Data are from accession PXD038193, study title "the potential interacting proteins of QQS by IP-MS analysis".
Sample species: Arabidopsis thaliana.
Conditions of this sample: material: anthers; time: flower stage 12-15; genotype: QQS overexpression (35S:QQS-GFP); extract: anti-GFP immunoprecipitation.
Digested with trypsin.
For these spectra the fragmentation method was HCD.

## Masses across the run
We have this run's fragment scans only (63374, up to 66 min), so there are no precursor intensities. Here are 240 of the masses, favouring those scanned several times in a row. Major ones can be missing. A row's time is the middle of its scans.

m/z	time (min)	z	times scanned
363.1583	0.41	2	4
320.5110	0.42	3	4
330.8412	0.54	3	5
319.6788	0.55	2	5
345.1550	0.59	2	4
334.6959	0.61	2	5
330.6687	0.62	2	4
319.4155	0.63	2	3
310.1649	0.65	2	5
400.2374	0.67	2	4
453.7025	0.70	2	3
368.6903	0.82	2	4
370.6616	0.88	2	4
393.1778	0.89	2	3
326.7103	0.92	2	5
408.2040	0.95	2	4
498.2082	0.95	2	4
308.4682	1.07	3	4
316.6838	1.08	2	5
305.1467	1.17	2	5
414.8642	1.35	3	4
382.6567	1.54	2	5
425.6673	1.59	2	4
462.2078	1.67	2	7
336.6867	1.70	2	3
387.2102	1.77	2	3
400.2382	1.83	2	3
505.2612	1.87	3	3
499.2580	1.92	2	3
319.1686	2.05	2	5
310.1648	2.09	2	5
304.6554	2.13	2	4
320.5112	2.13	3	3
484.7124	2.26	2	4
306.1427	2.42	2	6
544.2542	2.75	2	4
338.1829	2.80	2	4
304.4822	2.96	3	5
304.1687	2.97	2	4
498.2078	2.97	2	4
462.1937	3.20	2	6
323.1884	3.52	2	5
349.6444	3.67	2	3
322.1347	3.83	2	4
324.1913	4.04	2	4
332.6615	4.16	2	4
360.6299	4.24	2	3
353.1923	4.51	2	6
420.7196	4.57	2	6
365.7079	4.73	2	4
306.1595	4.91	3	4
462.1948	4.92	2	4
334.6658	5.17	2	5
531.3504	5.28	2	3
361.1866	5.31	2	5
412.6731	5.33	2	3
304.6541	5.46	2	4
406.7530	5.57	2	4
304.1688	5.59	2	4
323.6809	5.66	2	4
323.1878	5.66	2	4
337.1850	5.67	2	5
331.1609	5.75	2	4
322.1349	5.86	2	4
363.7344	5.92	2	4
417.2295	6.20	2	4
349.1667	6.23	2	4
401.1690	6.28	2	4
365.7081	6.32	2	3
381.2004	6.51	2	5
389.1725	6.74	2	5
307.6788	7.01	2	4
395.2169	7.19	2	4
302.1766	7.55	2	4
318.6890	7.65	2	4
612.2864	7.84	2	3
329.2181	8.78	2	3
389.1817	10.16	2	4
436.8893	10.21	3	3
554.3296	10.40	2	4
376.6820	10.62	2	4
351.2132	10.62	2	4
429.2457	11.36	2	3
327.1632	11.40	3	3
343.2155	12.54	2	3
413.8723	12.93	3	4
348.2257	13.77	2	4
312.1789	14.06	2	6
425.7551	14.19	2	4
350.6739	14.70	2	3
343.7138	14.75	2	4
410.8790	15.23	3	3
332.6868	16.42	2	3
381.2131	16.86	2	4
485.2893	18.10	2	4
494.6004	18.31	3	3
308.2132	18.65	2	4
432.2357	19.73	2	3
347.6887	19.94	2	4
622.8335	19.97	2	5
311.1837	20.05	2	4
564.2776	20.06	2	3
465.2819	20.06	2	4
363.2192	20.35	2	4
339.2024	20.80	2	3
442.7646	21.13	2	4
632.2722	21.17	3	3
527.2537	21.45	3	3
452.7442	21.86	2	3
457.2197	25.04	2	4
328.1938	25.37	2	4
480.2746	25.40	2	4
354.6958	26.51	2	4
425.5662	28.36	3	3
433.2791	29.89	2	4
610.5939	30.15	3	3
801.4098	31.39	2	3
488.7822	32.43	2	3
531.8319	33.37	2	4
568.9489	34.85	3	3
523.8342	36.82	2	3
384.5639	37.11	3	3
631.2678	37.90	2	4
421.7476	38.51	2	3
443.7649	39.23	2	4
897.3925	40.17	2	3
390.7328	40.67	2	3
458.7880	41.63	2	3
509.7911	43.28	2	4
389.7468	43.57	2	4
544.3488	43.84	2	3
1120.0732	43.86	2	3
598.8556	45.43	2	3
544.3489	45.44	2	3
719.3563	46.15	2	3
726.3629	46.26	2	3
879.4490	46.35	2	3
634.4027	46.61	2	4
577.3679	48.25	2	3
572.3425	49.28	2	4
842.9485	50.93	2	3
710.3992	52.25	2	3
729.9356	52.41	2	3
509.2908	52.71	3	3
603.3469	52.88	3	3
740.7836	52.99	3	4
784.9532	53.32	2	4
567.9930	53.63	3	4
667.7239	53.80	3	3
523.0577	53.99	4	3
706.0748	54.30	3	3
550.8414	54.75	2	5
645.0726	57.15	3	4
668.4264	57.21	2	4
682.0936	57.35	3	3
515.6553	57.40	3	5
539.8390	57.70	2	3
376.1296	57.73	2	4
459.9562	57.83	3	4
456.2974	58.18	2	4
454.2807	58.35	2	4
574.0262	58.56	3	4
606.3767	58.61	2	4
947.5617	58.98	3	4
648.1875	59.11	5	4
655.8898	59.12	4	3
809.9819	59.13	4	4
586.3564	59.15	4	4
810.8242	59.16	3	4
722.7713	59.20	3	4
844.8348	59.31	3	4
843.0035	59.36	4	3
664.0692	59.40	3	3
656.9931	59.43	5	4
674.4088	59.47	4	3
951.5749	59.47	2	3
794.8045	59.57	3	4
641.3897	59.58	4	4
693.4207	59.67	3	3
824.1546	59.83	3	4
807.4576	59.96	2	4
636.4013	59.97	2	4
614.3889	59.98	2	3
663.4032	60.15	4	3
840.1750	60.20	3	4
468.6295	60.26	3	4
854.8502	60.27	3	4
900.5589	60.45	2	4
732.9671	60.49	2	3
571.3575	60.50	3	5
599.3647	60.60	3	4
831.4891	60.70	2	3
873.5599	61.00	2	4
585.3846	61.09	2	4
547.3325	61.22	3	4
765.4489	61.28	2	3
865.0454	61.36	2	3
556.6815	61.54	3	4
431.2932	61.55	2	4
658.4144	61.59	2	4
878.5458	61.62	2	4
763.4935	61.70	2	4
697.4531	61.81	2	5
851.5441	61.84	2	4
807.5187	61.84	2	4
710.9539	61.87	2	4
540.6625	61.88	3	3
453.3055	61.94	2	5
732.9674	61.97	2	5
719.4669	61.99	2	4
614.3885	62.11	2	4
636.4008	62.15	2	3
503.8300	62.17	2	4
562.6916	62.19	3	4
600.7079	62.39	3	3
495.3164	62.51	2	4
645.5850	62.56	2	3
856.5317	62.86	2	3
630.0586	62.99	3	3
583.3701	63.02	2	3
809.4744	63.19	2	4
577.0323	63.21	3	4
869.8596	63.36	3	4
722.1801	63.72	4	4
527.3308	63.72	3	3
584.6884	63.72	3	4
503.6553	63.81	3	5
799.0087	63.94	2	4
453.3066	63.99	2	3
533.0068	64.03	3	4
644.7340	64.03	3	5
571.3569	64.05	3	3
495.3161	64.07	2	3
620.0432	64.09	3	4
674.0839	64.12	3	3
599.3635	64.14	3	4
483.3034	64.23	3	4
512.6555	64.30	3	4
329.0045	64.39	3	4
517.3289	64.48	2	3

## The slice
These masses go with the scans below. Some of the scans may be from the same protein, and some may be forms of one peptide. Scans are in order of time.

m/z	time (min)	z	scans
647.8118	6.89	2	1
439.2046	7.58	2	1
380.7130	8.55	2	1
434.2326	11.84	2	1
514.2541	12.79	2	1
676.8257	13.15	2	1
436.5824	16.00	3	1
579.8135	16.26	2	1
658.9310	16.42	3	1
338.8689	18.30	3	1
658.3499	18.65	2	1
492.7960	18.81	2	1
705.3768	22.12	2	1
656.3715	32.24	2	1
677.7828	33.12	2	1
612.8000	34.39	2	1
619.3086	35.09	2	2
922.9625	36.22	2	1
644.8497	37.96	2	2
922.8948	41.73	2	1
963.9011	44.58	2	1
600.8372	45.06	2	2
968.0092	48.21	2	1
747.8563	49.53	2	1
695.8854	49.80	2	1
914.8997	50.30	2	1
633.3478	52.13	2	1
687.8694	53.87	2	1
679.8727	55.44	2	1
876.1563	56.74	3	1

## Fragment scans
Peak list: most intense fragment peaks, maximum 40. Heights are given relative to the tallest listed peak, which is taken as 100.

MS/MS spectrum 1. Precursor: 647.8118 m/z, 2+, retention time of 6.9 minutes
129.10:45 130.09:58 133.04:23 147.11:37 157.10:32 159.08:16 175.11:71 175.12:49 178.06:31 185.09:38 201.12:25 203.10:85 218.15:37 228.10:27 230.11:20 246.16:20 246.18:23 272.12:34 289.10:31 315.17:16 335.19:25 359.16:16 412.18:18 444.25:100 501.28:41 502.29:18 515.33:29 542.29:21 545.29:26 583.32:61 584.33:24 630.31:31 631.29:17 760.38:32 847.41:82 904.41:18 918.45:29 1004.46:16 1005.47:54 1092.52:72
Ions assigned: 147.11 (y1 +K), 218.15 (y2 +A), 444.25 (y4 +PE), 545.29 (y5 +T), 760.38 (y7 +SQ), 847.41 (y8 +S), 918.45 (y9 +A), 1092.52 (y11 +SS), 203.10 (b2 +TT), 129.10 (y1-H2O), 130.09 (y1-NH3), 201.12 (y2-NH3), 185.09 (b2-H2O), 272.12 (b3-H2O), 359.16 (b4-H2O), 175.11 (a2), 159.08 (int(SA)), 230.11 (int(QT))
Top hit: TTSSASSQTPEAK, probability 99%
Protein: Phosphatidylinositol 3,4,5-trisphosphate 3-phosphatase and protein-tyrosine-phosphatase PTEN2A (PTEN2A, Q9LT75)

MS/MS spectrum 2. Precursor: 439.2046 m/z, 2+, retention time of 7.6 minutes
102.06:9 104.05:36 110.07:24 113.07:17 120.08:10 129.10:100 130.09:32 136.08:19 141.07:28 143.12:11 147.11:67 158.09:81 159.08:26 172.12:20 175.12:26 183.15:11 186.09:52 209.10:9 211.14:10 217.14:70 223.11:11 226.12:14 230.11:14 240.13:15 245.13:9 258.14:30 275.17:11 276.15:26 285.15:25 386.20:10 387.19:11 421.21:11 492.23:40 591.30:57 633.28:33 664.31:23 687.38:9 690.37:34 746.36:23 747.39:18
Ions assigned: 147.11 (y1 +K), 275.17 (y2 +Q), 633.28 (y5 +NDE), 746.36 (y6 +L), 245.13 (b2 +ML), 129.10 (y1-H2O), 130.09 (y1-NH3), 258.14 (y2-NH3), 386.20 (y3-H2O), 387.19 (y3-NH3), 217.14 (a2), 102.06 (Imm-E), 104.05 (Imm-M)
Top hit: MLNDEQK, probability 90%
Protein: Tricyclene synthase, chloroplastic (TPS10, Q9ZUH4)

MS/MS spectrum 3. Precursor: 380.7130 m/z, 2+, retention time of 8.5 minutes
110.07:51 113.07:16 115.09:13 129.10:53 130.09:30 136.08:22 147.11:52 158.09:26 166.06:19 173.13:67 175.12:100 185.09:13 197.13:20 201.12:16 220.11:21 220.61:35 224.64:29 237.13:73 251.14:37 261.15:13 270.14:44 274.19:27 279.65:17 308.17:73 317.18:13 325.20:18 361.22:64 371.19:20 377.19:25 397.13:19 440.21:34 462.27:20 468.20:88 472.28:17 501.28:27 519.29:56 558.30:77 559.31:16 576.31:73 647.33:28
Ions assigned: 147.11 (y1 +K), 261.15 (y2 +N), 647.33 (y6), 201.12 (b2 +LS), 129.10 (y1-H2O), 130.09 (y1-NH3), 173.13 (a2)
Top hit: LSELGNK, probability 70%
Protein: hypothetical protein (AXX17_At2g40170, A0A178VTI1), if the peptide is right

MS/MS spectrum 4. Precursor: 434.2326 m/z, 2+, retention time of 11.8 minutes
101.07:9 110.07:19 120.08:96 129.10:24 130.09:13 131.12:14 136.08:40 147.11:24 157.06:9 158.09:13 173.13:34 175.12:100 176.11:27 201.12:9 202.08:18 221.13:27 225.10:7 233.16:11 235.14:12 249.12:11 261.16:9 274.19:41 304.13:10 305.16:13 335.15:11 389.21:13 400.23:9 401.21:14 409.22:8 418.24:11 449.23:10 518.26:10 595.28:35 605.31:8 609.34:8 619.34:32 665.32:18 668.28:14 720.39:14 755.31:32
Ions assigned: 147.11 (y1 +K), 449.23 (y4 +TNS), 619.34 (y6 +GL), 720.39 (y7 +T), 249.12 (b2 +FT), 129.10 (y1-H2O), 130.09 (y1-NH3), 401.21 (b4-H2O), 221.13 (a2), 120.08 (Imm-F)
Top hit: FTGLTNSK, probability 99%
Protein: Exopolygalacturonase clone GBGA483 (At3g07850, P49063)

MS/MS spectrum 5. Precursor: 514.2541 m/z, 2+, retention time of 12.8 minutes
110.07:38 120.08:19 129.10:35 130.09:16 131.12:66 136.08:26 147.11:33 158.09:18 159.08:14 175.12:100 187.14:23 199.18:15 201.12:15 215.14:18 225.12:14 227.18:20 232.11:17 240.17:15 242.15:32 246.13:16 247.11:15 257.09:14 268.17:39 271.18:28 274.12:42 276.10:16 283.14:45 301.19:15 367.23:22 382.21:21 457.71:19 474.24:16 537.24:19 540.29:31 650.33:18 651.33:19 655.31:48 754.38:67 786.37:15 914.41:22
Ions assigned: 175.12 (y1 +R), 540.29 (y4 +EVH), 655.31 (y5 +D), 754.38 (y6 +V), 914.41 (y7 +C(+57.02)), 457.71 (y7 2+), 274.12 (b2 +LC(+57.02)), 158.09 (y1-NH3), 246.13 (a2), 110.07 (Imm-H)
Top hit: LC(+57.02)VDEVHR, probability 99%
Protein: Dynamin-2B (DRP2B, Q9LQ55) (or a close relative)

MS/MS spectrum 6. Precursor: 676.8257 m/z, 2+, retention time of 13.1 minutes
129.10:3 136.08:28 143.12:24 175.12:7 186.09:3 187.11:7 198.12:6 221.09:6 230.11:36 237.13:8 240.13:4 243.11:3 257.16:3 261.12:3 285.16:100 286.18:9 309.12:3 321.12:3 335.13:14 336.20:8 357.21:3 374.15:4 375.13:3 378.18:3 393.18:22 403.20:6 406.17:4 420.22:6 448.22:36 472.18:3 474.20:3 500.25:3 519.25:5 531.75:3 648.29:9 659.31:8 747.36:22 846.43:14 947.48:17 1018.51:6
Ions assigned: 175.12 (y1 +R), 519.25 (y4 +NTE), 648.29 (y5 +E), 747.36 (y6 +V), 846.43 (y7 +V), 947.48 (y8 +T), 1018.51 (y9 +A), 221.09 (b2 +YG), 335.13 (b3 +N), 406.17 (b4 +A), 378.18 (a4), 243.11 (int(GNA)), 136.08 (Imm-Y)
Top hit: YGNATVVENTER, probability 99%
Protein: Aha1 domain-containing protein (MEC18.18, Q9LHL7)

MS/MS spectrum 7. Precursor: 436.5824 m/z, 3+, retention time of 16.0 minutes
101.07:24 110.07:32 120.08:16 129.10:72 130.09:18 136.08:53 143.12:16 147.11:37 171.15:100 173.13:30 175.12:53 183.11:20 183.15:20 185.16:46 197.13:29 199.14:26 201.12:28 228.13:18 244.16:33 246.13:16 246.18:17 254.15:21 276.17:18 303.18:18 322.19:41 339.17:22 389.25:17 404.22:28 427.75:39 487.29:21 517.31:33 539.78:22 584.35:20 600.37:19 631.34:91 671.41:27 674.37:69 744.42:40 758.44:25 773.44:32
Ions assigned: 147.11 (y1 +K), 129.10 (y1-H2O), 130.09 (y1-NH3), 539.78 (y9-NH3 2+), 773.44 (b7-NH3), 185.16 (a2), 101.07 (Imm-Q), 110.07 (Imm-H)
Top hit: IVQAIHQEELK, probability 55%; else LSVNGNTSKFIK, probability 15%
Protein: Tricyclene synthase, chloroplastic (TPS10, Q9ZUH4), if the peptide is right

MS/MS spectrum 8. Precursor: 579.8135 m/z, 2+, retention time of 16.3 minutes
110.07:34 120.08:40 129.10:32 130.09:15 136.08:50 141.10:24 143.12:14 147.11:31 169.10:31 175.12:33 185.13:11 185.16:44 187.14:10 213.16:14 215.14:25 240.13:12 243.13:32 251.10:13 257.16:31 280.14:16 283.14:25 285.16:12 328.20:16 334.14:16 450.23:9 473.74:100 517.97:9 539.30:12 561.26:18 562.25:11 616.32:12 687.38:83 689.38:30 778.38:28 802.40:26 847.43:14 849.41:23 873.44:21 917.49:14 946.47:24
Ions assigned: 147.11 (y1 +K), 778.38 (y7), 849.41 (y8 +A), 946.47 (y9 +P), 473.74 (y9 2+), 213.16 (b2 +LV), 129.10 (y1-H2O), 130.09 (y1-NH3), 185.16 (a2), 240.13 (int(PAA))
Top hit: LVPAAC(+57.02)TEVAK, probability 85%
Protein: Exopolygalacturonase clone GBGA483 (At3g07850, P49063)

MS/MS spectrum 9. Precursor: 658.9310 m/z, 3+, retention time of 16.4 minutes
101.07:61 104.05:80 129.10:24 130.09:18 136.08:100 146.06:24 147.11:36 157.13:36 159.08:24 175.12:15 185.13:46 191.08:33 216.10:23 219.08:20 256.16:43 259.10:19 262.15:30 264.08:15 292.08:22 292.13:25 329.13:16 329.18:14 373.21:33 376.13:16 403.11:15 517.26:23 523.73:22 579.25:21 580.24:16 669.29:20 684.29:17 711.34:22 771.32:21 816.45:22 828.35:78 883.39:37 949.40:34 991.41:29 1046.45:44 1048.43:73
Ions assigned: 147.11 (y1 +K), 373.21 (y3 +PE), 517.26 (y5 +GS), 711.34 (y7 +GH), 883.39 (y9 +GD), 1046.45 (y10 +Y), 523.73 (y10 2+), 669.29 (y12 2+ +YQ), 219.08 (b2 +MS), 129.10 (y1-H2O), 130.09 (y1-NH3), 579.25 (y11-NH3 2+), 329.13 (b3-H2O), 191.08 (a2), 216.10 (int(SQ)), 264.08 (int(C(+57.02)M-CO)), 292.08 (int(C(+57.02)M)), 292.13 (int(YQ)), 376.13 (int(SQC(+57.02))), 101.07 (Imm-Q), 104.05 (Imm-M), 136.08 (Imm-Y)
Top hit: MSQC(+57.02)MYQYGDGHGSPEK, probability 99%
Protein: Tricyclene synthase, chloroplastic (TPS10, Q9ZUH4)

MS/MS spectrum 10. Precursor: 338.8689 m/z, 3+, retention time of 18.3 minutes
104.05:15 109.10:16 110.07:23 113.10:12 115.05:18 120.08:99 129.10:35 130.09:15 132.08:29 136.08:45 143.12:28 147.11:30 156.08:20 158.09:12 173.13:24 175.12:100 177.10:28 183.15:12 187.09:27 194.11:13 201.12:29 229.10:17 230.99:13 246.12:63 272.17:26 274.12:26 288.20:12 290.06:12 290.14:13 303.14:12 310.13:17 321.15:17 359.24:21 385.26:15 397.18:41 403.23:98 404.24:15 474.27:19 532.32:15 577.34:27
Ions assigned: 175.12 (y1 +R), 288.20 (y2 +L), 359.24 (y3 +A), 474.27 (y4 +D), 158.09 (y1-NH3), 201.12 (a2)
Top hit: VEKIADALR, probability 75%

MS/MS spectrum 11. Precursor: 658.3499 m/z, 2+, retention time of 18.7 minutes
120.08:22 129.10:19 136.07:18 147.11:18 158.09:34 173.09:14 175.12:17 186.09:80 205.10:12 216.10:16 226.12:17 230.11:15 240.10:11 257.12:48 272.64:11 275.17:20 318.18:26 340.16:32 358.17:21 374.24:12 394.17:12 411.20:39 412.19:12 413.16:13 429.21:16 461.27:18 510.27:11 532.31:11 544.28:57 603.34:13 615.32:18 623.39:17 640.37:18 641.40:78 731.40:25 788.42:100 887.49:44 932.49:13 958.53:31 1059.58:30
Ions assigned: 147.11 (y1 +K), 275.17 (y3 +GA), 374.24 (y4 +V), 461.27 (y5 +S), 532.31 (y6 +A), 603.34 (y7 +A), 731.40 (y9 +GA), 788.42 (y10 +G), 887.49 (y11 +V), 958.53 (y12 +A), 1059.58 (y13 +T), 186.09 (b2 +NA), 257.12 (b3 +A), 358.17 (b4 +T), 429.21 (b5 +A), 129.10 (y1-H2O), 240.10 (b3-NH3), 340.16 (b4-H2O), 411.20 (b5-H2O), 510.27 (b6-H2O), 158.09 (a2), 173.09 (int(AT)), 230.11 (int(AAS))
Top hit: NAATAVGGAAASVGAK, probability 99%
Protein: Exopolygalacturonase clone GBGA483 (At3g07850, P49063)

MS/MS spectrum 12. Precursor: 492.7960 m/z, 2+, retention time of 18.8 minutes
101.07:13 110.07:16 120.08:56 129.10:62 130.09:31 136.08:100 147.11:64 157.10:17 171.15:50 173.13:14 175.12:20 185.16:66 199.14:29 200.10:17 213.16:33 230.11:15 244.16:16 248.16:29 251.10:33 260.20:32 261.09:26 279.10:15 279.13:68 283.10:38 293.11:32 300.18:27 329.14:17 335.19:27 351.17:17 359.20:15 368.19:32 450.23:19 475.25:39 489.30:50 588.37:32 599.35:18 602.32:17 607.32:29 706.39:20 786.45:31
Ions assigned: 147.11 (y1 +K), 602.32 (y7), 786.45 (y9 +AL), 199.14 (b2 +VV), 129.10 (y1-H2O), 130.09 (y1-NH3), 171.15 (a2)
Top hit: VVALGNVGAGK, probability 50%
Protein: Dynamin-2B (DRP2B, Q9LQ55) (or a close relative), if the peptide is right

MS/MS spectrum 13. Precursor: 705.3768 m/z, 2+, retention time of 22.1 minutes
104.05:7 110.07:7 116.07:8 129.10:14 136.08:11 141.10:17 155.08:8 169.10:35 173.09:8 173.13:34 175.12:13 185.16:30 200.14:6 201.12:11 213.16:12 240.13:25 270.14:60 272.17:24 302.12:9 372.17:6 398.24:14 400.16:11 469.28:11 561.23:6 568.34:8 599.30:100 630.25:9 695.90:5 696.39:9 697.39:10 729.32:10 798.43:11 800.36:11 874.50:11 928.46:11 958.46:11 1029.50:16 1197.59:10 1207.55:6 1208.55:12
Against scan 8, this peptide measures about 251.13 Da heavier. Recurring here: scan 8's b2. Moved by the same mass, divided by the ion's charge: that scan's y1 to 398.24 (y4 here), y7 to 1029.50 (y10 here), y9 to 1197.59 (y12 here), y9 2+ to 599.30 (y12 2+ here).
Ions assigned: 116.07 (y1 +P), 173.09 (y2 +G), 270.14 (y3 +P), 398.24 (y4 +K), 469.28 (y5 +A), 568.34 (y6 +V), 697.39 (y7 +E), 798.43 (y8 +T), 958.46 (y9 +C(+57.02)), 1029.50 (y10 +A), 1197.59 (y12 +PA), 599.30 (y12 2+), 213.16 (b2 +LV), 155.08 (y2-H2O), 185.16 (a2), 141.10 (int(PA-CO)), 169.10 (int(PA)), 200.14 (int(AK)), 240.13 (int(PAA)), 400.16 (int(PAAC(+57.02)))
Top hit: LVPAAC(+57.02)TEVAKPGP, probability 99%
Protein: Exopolygalacturonase clone GBGA483 (At3g07850, P49063)

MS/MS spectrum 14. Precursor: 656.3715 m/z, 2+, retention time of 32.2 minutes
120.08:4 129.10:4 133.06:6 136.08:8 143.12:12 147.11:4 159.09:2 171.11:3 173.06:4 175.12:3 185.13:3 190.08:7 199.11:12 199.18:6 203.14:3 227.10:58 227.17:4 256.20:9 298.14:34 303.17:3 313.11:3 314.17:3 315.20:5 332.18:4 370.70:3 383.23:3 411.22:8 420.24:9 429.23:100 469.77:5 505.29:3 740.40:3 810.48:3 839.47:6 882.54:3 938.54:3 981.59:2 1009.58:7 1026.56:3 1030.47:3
Ions assigned: 133.06 (y1 +N), 190.08 (y2 +G), 303.17 (y3 +L), 740.40 (b7), 370.70 (b7 2+), 839.47 (b8 +V), 420.24 (b8 2+), 938.54 (b9 +V), 469.77 (b9 2+), 1009.58 (b10 +A), 505.29 (b10 2+), 173.06 (y2-NH3)
Top hit: RPATSLNVVALGN, probability 98%
Protein: Dynamin-2B (DRP2B, Q9LQ55)

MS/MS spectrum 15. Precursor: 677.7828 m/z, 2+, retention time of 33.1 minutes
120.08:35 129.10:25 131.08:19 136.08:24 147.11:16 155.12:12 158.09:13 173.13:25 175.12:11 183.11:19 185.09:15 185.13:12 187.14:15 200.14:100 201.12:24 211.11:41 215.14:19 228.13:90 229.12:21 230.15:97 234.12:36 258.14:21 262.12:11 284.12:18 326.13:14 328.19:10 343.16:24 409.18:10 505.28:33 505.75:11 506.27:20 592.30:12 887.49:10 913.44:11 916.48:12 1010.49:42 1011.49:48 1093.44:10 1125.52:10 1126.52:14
Ions assigned: 147.11 (y1 +K), 1093.44 (y9), 262.12 (b2 +NF), 409.18 (b3 +F), 129.10 (y1-H2O), 234.12 (a2), 120.08 (Imm-F), 136.08 (Imm-Y)
Top hit: NFFYYDGEDGK, probability 90%
Protein: SUMO-activating enzyme subunit 1A (SAE1A, Q8VY78)
Probable second peptide in the scan: NLDPSFSSPNFK [z=2] - 228.13 (b2), 343.16 (b3), 913.44 (y8), 1010.49 (y9), 1125.52 (y10)

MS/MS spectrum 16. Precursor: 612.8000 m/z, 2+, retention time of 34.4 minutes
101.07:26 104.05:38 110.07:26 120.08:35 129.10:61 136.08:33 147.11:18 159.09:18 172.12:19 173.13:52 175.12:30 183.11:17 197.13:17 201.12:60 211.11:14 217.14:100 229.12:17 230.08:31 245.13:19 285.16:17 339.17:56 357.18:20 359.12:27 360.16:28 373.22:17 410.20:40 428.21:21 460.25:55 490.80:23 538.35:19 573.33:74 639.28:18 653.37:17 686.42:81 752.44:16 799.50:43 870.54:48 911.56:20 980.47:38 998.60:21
Ions assigned: 147.11 (y1 +K), 639.28 (y6), 980.47 (y9 +DIL), 245.13 (b2 +MI), 360.16 (b3 +D), 129.10 (y1-H2O), 217.14 (a2), 104.05 (Imm-M)
Top hit: MIDILC(+57.02)TSSGK, probability 90%
Protein: DEAD-box ATP-dependent RNA helicase 42 (RH42, Q8H0U8) (or a close relative)
Probable second peptide in the scan: NDEIVDHLLR [z=2] - 175.12 (y1), 230.08 (b2), 359.12 (b3), 538.35 (y4), 653.37 (y5), 752.44 (y6)

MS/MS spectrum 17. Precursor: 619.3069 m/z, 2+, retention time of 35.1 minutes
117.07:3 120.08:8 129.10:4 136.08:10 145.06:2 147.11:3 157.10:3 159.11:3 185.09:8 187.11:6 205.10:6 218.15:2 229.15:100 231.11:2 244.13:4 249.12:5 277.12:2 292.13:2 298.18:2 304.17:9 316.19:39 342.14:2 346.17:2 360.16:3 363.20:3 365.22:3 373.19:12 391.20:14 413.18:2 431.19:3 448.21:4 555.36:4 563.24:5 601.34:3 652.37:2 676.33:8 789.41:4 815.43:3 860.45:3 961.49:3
Ions assigned: 448.21 (y4), 563.24 (y5 +D), 676.33 (y6 +L), 789.41 (y7 +L), 860.45 (y8 +A), 961.49 (y9 +T), 277.12 (b2 +EF), 360.16 (b3-H2O), 431.19 (b4-H2O), 249.12 (a2), 120.08 (Imm-F)
Top hit: EFTALLDSEGR, probability 99%
Protein: TBC1 domain family member 15 (C24_LOCUS25343, A0A5S9YEI9)

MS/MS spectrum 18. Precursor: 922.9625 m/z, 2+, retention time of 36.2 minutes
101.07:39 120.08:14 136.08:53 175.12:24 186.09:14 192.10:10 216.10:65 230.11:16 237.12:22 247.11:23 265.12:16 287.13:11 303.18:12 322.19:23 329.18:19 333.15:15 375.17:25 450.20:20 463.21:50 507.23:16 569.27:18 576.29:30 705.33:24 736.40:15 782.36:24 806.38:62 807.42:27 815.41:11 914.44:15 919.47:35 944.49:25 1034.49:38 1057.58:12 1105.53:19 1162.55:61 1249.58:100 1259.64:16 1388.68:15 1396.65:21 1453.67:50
Ions assigned: 175.12 (y1 +R), 322.19 (y2 +F), 736.40 (y6), 944.49 (y8 +HA), 1057.58 (y9 +L), 1259.64 (y11 +SD), 1388.68 (y12 +E), 815.41 (y14 2+ +IQ), 216.10 (b2 +TN), 329.18 (b3 +I), 914.44 (prec-NH3 2+), 101.07 (Imm-Q), 120.08 (Imm-F)
Top hit: TNIQESDLHATALEFR, probability 99%
Protein: Tricyclene synthase, chloroplastic (TPS10, Q9ZUH4)
Probable second peptide in the scan: YTQGFSGADITEIC(+57.02)QR [z=2] - 265.12 (b2), 303.18 (y2), 450.20 (b4), 463.21 (y3), 576.29 (y4), 705.33 (y5), 806.38 (y6), 919.47 (y7), 1034.49 (y8), 1105.53 (y9), 1162.55 (y10), 1249.58 (y11), 1396.65 (y12), 1453.67 (y13)

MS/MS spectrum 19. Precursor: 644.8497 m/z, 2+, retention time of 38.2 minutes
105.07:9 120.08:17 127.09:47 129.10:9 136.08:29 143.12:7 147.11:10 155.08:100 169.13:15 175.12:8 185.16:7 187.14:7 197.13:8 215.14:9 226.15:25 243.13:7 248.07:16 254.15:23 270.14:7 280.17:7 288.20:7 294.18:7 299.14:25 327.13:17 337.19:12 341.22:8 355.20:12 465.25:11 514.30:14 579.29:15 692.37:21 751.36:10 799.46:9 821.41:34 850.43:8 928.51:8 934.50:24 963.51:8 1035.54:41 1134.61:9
Ions assigned: 147.11 (y1 +K), 294.18 (y2 +F), 465.25 (y4 +GN), 579.29 (y5 +N), 692.37 (y6 +L), 821.41 (y7 +E), 934.50 (y8 +L), 1035.54 (y9 +T), 1134.61 (y10 +V), 155.08 (b2 +GP), 254.15 (b3 +V), 355.20 (b4 +T), 129.10 (y1-H2O), 337.19 (b4-H2O), 127.09 (a2), 226.15 (a3), 169.13 (int(PV-CO)), 187.14 (int(TL-CO)), 197.13 (int(PV)), 215.14 (int(TL)), 243.13 (int(LE)), 120.08 (Imm-F)
Top hit: GPVTLELNGNFK, probability 99%
Protein: Exopolygalacturonase clone GBGA483 (At3g07850, P49063)

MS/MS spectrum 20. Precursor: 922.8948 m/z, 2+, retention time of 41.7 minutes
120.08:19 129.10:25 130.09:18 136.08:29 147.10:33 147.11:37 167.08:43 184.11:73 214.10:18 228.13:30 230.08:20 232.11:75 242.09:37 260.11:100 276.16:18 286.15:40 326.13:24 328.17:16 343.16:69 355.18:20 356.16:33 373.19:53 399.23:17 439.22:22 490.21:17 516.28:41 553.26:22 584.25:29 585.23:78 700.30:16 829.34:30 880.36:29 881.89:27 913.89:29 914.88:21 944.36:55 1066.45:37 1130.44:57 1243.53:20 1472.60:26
Ions assigned: 147.11 (y1 +K), 276.16 (y2 +E), 439.22 (y3 +Y), 553.26 (y4 +N), 700.30 (y5 +M(+15.99)), 829.34 (y6 +E), 944.36 (y7 +D), 1130.44 (y8 +W), 1243.53 (y9 +L), 1472.60 (y11 +ND), 260.11 (b2 +QM), 373.19 (b3 +I), 129.10 (y1-H2O), 130.09 (y1-NH3), 880.36 (y7-CH4SO), 1066.45 (y8-CH4SO), 242.09 (b2-H2O), 355.18 (b3-H2O), 356.16 (b3-NH3), 584.25 (b5-H2O), 585.23 (b5-NH3), 232.11 (a2), 913.89 (prec-H2O 2+), 228.13 (int(IN)), 230.08 (int(ND)), 343.16 (int(IND)), 136.08 (Imm-Y)
Top hit: QMINDLWDEM(+15.99)NYEK, probability 99%
Protein: Tricyclene synthase, chloroplastic (TPS10, Q9ZUH4)

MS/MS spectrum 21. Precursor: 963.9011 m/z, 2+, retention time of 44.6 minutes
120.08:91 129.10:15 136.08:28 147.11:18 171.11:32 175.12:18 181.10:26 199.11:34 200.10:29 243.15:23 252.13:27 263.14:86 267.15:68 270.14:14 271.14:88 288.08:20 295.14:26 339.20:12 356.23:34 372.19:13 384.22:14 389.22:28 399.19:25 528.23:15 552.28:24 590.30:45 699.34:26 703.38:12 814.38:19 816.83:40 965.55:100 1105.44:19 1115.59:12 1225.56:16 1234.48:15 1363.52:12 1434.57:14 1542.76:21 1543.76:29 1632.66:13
Ions assigned: 147.11 (y1 +K), 552.28 (y4 +YNQ), 699.34 (y5 +F), 814.38 (y6 +D), 1105.44 (y8 +C(+57.02)M), 1234.48 (y9 +E), 1363.52 (y10 +E), 1434.57 (y11 +A), 1632.66 (y13 +PT), 816.83 (y13 2+), 295.14 (b2 +FF), 129.10 (y1-H2O), 372.19 (y3-NH3), 267.15 (a2), 252.13 (int(PTA-H2O)), 270.14 (int(PTA)), 399.19 (int(PTAE)), 528.23 (int(PTAEE)), 120.08 (Imm-F), 136.08 (Imm-Y)
Top hit: FFPTAEEC(+57.02)MDFYNQK, probability 99%
Protein: Phosphatidylinositol 3,4,5-trisphosphate 3-phosphatase and protein-tyrosine-phosphatase PTEN2A (PTEN2A, Q9LT75)

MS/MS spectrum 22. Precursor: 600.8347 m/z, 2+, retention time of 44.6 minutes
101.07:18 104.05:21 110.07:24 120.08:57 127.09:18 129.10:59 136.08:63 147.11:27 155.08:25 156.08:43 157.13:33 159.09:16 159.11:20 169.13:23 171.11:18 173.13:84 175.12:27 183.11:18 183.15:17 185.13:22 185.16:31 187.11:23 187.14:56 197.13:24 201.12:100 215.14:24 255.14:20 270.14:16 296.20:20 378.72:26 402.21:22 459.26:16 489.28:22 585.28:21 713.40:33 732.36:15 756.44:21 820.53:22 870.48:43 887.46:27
Ions assigned: 156.08 (y1 +H), 255.14 (y2 +V), 713.40 (y6), 887.46 (y8 +SS), 201.12 (b2 +IS), 183.11 (b2-H2O), 296.20 (b3-H2O), 173.13 (a2), 459.26 (int(PTIF)), 110.07 (Imm-H), 120.08 (Imm-F)
Top hit: ISISSPTIFVH, probability 99%
Protein: Tricyclene synthase, chloroplastic (TPS10, Q9ZUH4)

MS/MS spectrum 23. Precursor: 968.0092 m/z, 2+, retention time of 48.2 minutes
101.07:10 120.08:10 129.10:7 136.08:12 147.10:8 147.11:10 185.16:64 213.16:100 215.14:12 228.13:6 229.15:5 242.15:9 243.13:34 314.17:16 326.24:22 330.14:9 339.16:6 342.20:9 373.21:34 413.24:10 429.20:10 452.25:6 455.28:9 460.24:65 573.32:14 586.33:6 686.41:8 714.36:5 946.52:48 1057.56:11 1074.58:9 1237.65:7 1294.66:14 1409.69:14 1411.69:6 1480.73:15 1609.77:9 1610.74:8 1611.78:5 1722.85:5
Ions assigned: 147.11 (y1 +K), 373.21 (y3 +PE), 460.24 (y4 +S), 573.32 (y5 +I), 686.41 (y6 +L), 946.52 (y8 +PY), 1074.58 (y9 +Q), 1237.65 (y10 +Y), 1294.66 (y11 +G), 1409.69 (y12 +D), 1480.73 (y13 +A), 1609.77 (y14 +E), 1722.85 (y15 +L), 213.16 (b2 +IV), 326.24 (b3 +L), 455.28 (b4 +E), 129.10 (y1-H2O), 1057.56 (y9-NH3), 185.16 (a2), 215.14 (int(LE-CO)), 243.13 (int(LE)), 314.17 (int(LEA)), 342.20 (int(VLE)), 413.24 (int(VLEA)), 429.20 (int(LEAD)), 101.07 (Imm-Q), 136.08 (Imm-Y)
Top hit: IVLEADGYQPYLISPEK, probability 99%
Protein: Dynamin-2B (DRP2B, Q9LQ55)

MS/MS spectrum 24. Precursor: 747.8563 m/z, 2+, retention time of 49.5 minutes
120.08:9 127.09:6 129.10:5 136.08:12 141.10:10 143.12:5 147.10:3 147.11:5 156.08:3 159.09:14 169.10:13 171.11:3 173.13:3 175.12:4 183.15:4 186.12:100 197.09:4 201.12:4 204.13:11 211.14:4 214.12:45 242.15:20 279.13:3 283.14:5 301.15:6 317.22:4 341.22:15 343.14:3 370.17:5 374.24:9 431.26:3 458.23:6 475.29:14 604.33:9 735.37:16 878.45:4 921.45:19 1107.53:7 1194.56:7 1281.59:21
Ions assigned: 147.11 (y1 +K), 204.13 (y2 +G), 317.22 (y3 +L), 374.24 (y4 +G), 475.29 (y5 +T), 604.33 (y6 +E), 735.37 (y7 +M), 921.45 (y8 +W), 1107.53 (y9 +W), 1194.56 (y10 +S), 1281.59 (y11 +S), 214.12 (b2 +NV), 301.15 (b3 +S), 129.10 (y1-H2O), 197.09 (b2-NH3), 283.14 (b3-H2O), 370.17 (b4-H2O), 186.12 (a2), 143.12 (int(GL-CO)), 171.11 (int(GL)), 159.09 (Imm-W)
Top hit: NVSSWWMETGLGK, probability 99%
Protein: Tricyclene synthase, chloroplastic (TPS10, Q9ZUH4)

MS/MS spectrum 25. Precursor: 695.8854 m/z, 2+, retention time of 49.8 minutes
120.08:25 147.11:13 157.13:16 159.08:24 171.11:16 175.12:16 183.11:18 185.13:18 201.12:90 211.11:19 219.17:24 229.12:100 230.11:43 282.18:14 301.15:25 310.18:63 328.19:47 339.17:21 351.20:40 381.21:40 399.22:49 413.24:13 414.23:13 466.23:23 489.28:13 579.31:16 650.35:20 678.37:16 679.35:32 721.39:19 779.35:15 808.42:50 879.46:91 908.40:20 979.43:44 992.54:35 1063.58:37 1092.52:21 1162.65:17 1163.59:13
Ions assigned: 147.11 (y1 +K), 351.20 (y3 +GF), 466.23 (y4 +D), 579.31 (y5 +L), 650.35 (y6 +A), 721.39 (y7 +A), 808.42 (y8 +S), 879.46 (y9 +A), 992.54 (y10 +I), 1063.58 (y11 +A), 1162.65 (y12 +V), 229.12 (b2 +EV), 328.19 (b3 +V), 399.22 (b4 +A), 211.11 (b2-H2O), 310.18 (b3-H2O), 381.21 (b4-H2O), 201.12 (a2), 157.13 (int(AI-CO)), 159.08 (int(AS)), 171.11 (int(VA)), 185.13 (int(AI)), 230.11 (int(ASA)), 301.15 (int(ASAA)), 120.08 (Imm-F)
Top hit: EVVAIASAALDGFK, probability 99%
Protein: Dynamin-2B (DRP2B, Q9LQ55) (or a close relative)

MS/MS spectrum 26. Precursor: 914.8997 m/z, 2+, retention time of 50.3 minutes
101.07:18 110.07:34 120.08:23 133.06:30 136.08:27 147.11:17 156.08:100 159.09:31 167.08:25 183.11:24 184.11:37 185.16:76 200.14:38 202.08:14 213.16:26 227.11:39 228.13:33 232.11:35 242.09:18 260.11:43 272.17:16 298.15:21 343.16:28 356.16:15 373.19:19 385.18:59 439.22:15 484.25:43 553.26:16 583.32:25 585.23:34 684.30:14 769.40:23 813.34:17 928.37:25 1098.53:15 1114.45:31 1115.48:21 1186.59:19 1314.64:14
Against scan 20, the neutral mass is about 15.99 Da lighter. Recurring here: that scan's b2, b3, y1, y3 and y4. Moved by the same mass: that scan's y5 to 684.30, y6 to 813.34, y7 to 928.37, y8 to 1114.45.
Ions assigned: 147.11 (y1 +K), 439.22 (y3 +YE), 553.26 (y4 +N), 684.30 (y5 +M), 813.34 (y6 +E), 928.37 (y7 +D), 1114.45 (y8 +W), 260.11 (b2 +QM), 373.19 (b3 +I), 242.09 (b2-H2O), 356.16 (b3-NH3), 585.23 (b5-NH3), 101.07 (a1), 232.11 (a2), 343.16 (int(IND)), 136.08 (Imm-Y), 159.09 (Imm-W)
Top hit: QMINDLWDEMNYEK, probability 99%
Protein: Tricyclene synthase, chloroplastic (TPS10, Q9ZUH4)

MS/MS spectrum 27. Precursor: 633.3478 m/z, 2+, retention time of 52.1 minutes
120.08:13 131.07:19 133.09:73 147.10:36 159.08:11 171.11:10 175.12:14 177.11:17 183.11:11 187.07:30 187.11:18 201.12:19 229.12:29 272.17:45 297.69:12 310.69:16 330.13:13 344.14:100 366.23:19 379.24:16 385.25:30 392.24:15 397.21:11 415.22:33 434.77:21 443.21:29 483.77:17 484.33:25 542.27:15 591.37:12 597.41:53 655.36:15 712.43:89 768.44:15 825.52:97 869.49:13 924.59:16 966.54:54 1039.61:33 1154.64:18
Ions assigned: 175.12 (y1 +R), 542.27 (y4 +YGF), 655.36 (y5 +L), 768.44 (y6 +L), 869.49 (y7 +T), 966.54 (y8 +P), 483.77 (y8 2+), 187.07 (b2 +DA), 397.21 (b4 +LP), 159.08 (a2), 120.08 (Imm-F)
Top hit: DALPTLLYGFR, probability 99%
Protein: hypothetical protein (AXX17_At2g40170, A0A178VTI1)

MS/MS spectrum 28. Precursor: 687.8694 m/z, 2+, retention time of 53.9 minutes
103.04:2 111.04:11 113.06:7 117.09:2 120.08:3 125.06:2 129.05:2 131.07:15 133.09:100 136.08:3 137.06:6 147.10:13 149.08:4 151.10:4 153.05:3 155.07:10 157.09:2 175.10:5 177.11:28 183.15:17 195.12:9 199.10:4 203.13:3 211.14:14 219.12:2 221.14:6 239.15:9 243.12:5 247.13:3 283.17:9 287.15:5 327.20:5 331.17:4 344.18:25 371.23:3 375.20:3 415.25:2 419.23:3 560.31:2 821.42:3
Ions assigned: 247.13 (y2 +LD), 344.18 (y3 +P), 560.31 (b5), 821.42 (b7 +FN), 120.08 (Imm-F)
Top hit: VM(+15.99)SLLFNPIPLD, probability 90%
Protein: Tricyclene synthase, chloroplastic (TPS10, Q9ZUH4)

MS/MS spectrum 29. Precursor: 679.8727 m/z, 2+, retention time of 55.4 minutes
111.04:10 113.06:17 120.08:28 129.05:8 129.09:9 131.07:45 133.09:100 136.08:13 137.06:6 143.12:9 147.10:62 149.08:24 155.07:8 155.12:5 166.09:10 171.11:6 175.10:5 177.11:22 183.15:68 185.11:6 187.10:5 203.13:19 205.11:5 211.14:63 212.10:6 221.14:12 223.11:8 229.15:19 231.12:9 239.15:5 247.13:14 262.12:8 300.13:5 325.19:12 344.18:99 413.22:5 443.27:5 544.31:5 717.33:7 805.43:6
Against scan 28, the neutral mass is about 15.99 Da lighter. Recurring here: that scan's y2 and y3. Shifted by that mass: that scan's b5 to 544.31, b7 to 805.43.
Ions assigned: 247.13 (y2 +LD), 344.18 (y3 +P), 231.12 (b2 +VM), 544.31 (b5 +SLL), 805.43 (b7 +FN), 300.13 (b3-H2O), 413.22 (b4-H2O), 325.19 (int(NPI)), 120.08 (Imm-F)
Top hit: VMSLLFNPIPLD, probability 90%
Protein: Tricyclene synthase, chloroplastic (TPS10, Q9ZUH4)

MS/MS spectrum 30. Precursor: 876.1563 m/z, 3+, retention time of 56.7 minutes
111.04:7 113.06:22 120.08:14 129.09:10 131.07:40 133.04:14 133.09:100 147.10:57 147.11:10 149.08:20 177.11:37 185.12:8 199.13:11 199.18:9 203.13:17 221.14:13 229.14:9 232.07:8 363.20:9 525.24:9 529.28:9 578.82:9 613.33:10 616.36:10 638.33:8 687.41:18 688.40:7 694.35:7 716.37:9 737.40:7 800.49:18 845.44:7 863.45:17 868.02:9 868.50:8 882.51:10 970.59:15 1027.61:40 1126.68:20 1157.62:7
Ions assigned: 147.11 (y1 +K), 616.36 (y5), 687.41 (y6 +A), 800.49 (y7 +L), 970.59 (y9 +GI), 1027.61 (y10 +G), 1126.68 (y11 +V), 882.51 (y17 2+), 863.45 (b8), 845.44 (b8-H2O), 199.18 (a2), 638.33 (int(PPVC(+57.02)AI)), 120.08 (Imm-F), 133.04 (Imm-C(cam))
Top hit: LITGTTEFPPVC(+57.02)AIVGGILAQEVIK, probability 90%
Protein: SUMO-activating enzyme subunit 1A (SAE1A, Q8VY78)

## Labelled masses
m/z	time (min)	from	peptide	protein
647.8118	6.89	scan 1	TTSSASSQTPEAK	PTEN2A
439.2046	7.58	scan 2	MLNDEQK	TPS10
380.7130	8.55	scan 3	LSELGNK (uncertain)	hypothetical protein (A0A178VTI1), if the peptide is right
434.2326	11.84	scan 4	FTGLTNSK	At3g07850
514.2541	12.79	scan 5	LC(+57.02)VDEVHR	DRP2B (or a close relative)
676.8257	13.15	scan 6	YGNATVVENTER	MEC18.18
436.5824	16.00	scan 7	IVQAIHQEELK (uncertain)	TPS10, if the peptide is right
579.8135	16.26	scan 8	LVPAAC(+57.02)TEVAK	At3g07850
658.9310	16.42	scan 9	MSQC(+57.02)MYQYGDGHGSPEK	TPS10
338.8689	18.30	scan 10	VEKIADALR (uncertain)	-
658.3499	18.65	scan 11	NAATAVGGAAASVGAK	At3g07850
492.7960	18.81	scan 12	VVALGNVGAGK (uncertain)	DRP2B (or a close relative), if the peptide is right
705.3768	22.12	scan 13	LVPAAC(+57.02)TEVAKPGP	At3g07850
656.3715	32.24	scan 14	RPATSLNVVALGN	DRP2B
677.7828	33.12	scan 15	NFFYYDGEDGK	SAE1A
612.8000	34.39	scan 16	MIDILC(+57.02)TSSGK	RH42 (or a close relative)
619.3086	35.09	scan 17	EFTALLDSEGR	TBC1 domain family member 15 (A0A5S9YEI9)
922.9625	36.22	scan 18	TNIQESDLHATALEFR	TPS10
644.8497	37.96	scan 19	GPVTLELNGNFK	At3g07850
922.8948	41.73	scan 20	QMINDLWDEM(+15.99)NYEK	TPS10
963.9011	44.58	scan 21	FFPTAEEC(+57.02)MDFYNQK	PTEN2A
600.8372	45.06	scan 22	ISISSPTIFVH	TPS10
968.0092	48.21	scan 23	IVLEADGYQPYLISPEK	DRP2B
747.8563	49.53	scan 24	NVSSWWMETGLGK	TPS10
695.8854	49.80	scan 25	EVVAIASAALDGFK	DRP2B (or a close relative)
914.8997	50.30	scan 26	QMINDLWDEMNYEK	TPS10
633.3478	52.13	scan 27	DALPTLLYGFR	hypothetical protein (A0A178VTI1)
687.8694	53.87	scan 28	VM(+15.99)SLLFNPIPLD	TPS10
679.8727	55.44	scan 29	VMSLLFNPIPLD	TPS10
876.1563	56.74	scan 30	LITGTTEFPPVC(+57.02)AIVGGILAQEVIK	SAE1A

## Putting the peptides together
- Scans 1 and 21: 2 peptides of Phosphatidylinositol 3,4,5-trisphosphate 3-phosphatase and protein-tyrosine-phosphatase PTEN2A (PTEN2A, Q9LT75). These scans cover residues 283-297 and 521-533 of its 611 residues.
- Scans 2, 9, 18, 20, 22, 24, 26, 28 and 29: 7 peptides of Tricyclene synthase, chloroplastic (TPS10, Q9ZUH4). These scans cover residues 87-93, 131-146, 284-296, 438-448, 522-535, 557-573 and 580-591 of its 591 residues. Scan 7 may belong here too.
- Scans 4, 8, 11, 13 and 19: 5 peptides of Exopolygalacturonase clone GBGA483 (At3g07850, P49063). These scans cover residues 45-60, 123-134, 194-201 and 431-444 of its 444 residues.
- Scans 5, 14, 23 and 25: 4 peptides of Dynamin-2B (DRP2B, Q9LQ55). These scans cover residues 34-46, 392-408, 427-434 and 459-472 of its 920 residues. 2 of the peptides could also come from a close relative. Scan 12 may belong here too.
- Scans 15 and 30: 2 peptides of SUMO-activating enzyme subunit 1A (SAE1A, Q8VY78). These scans cover residues 265-289 and 300-310 of its 322 residues.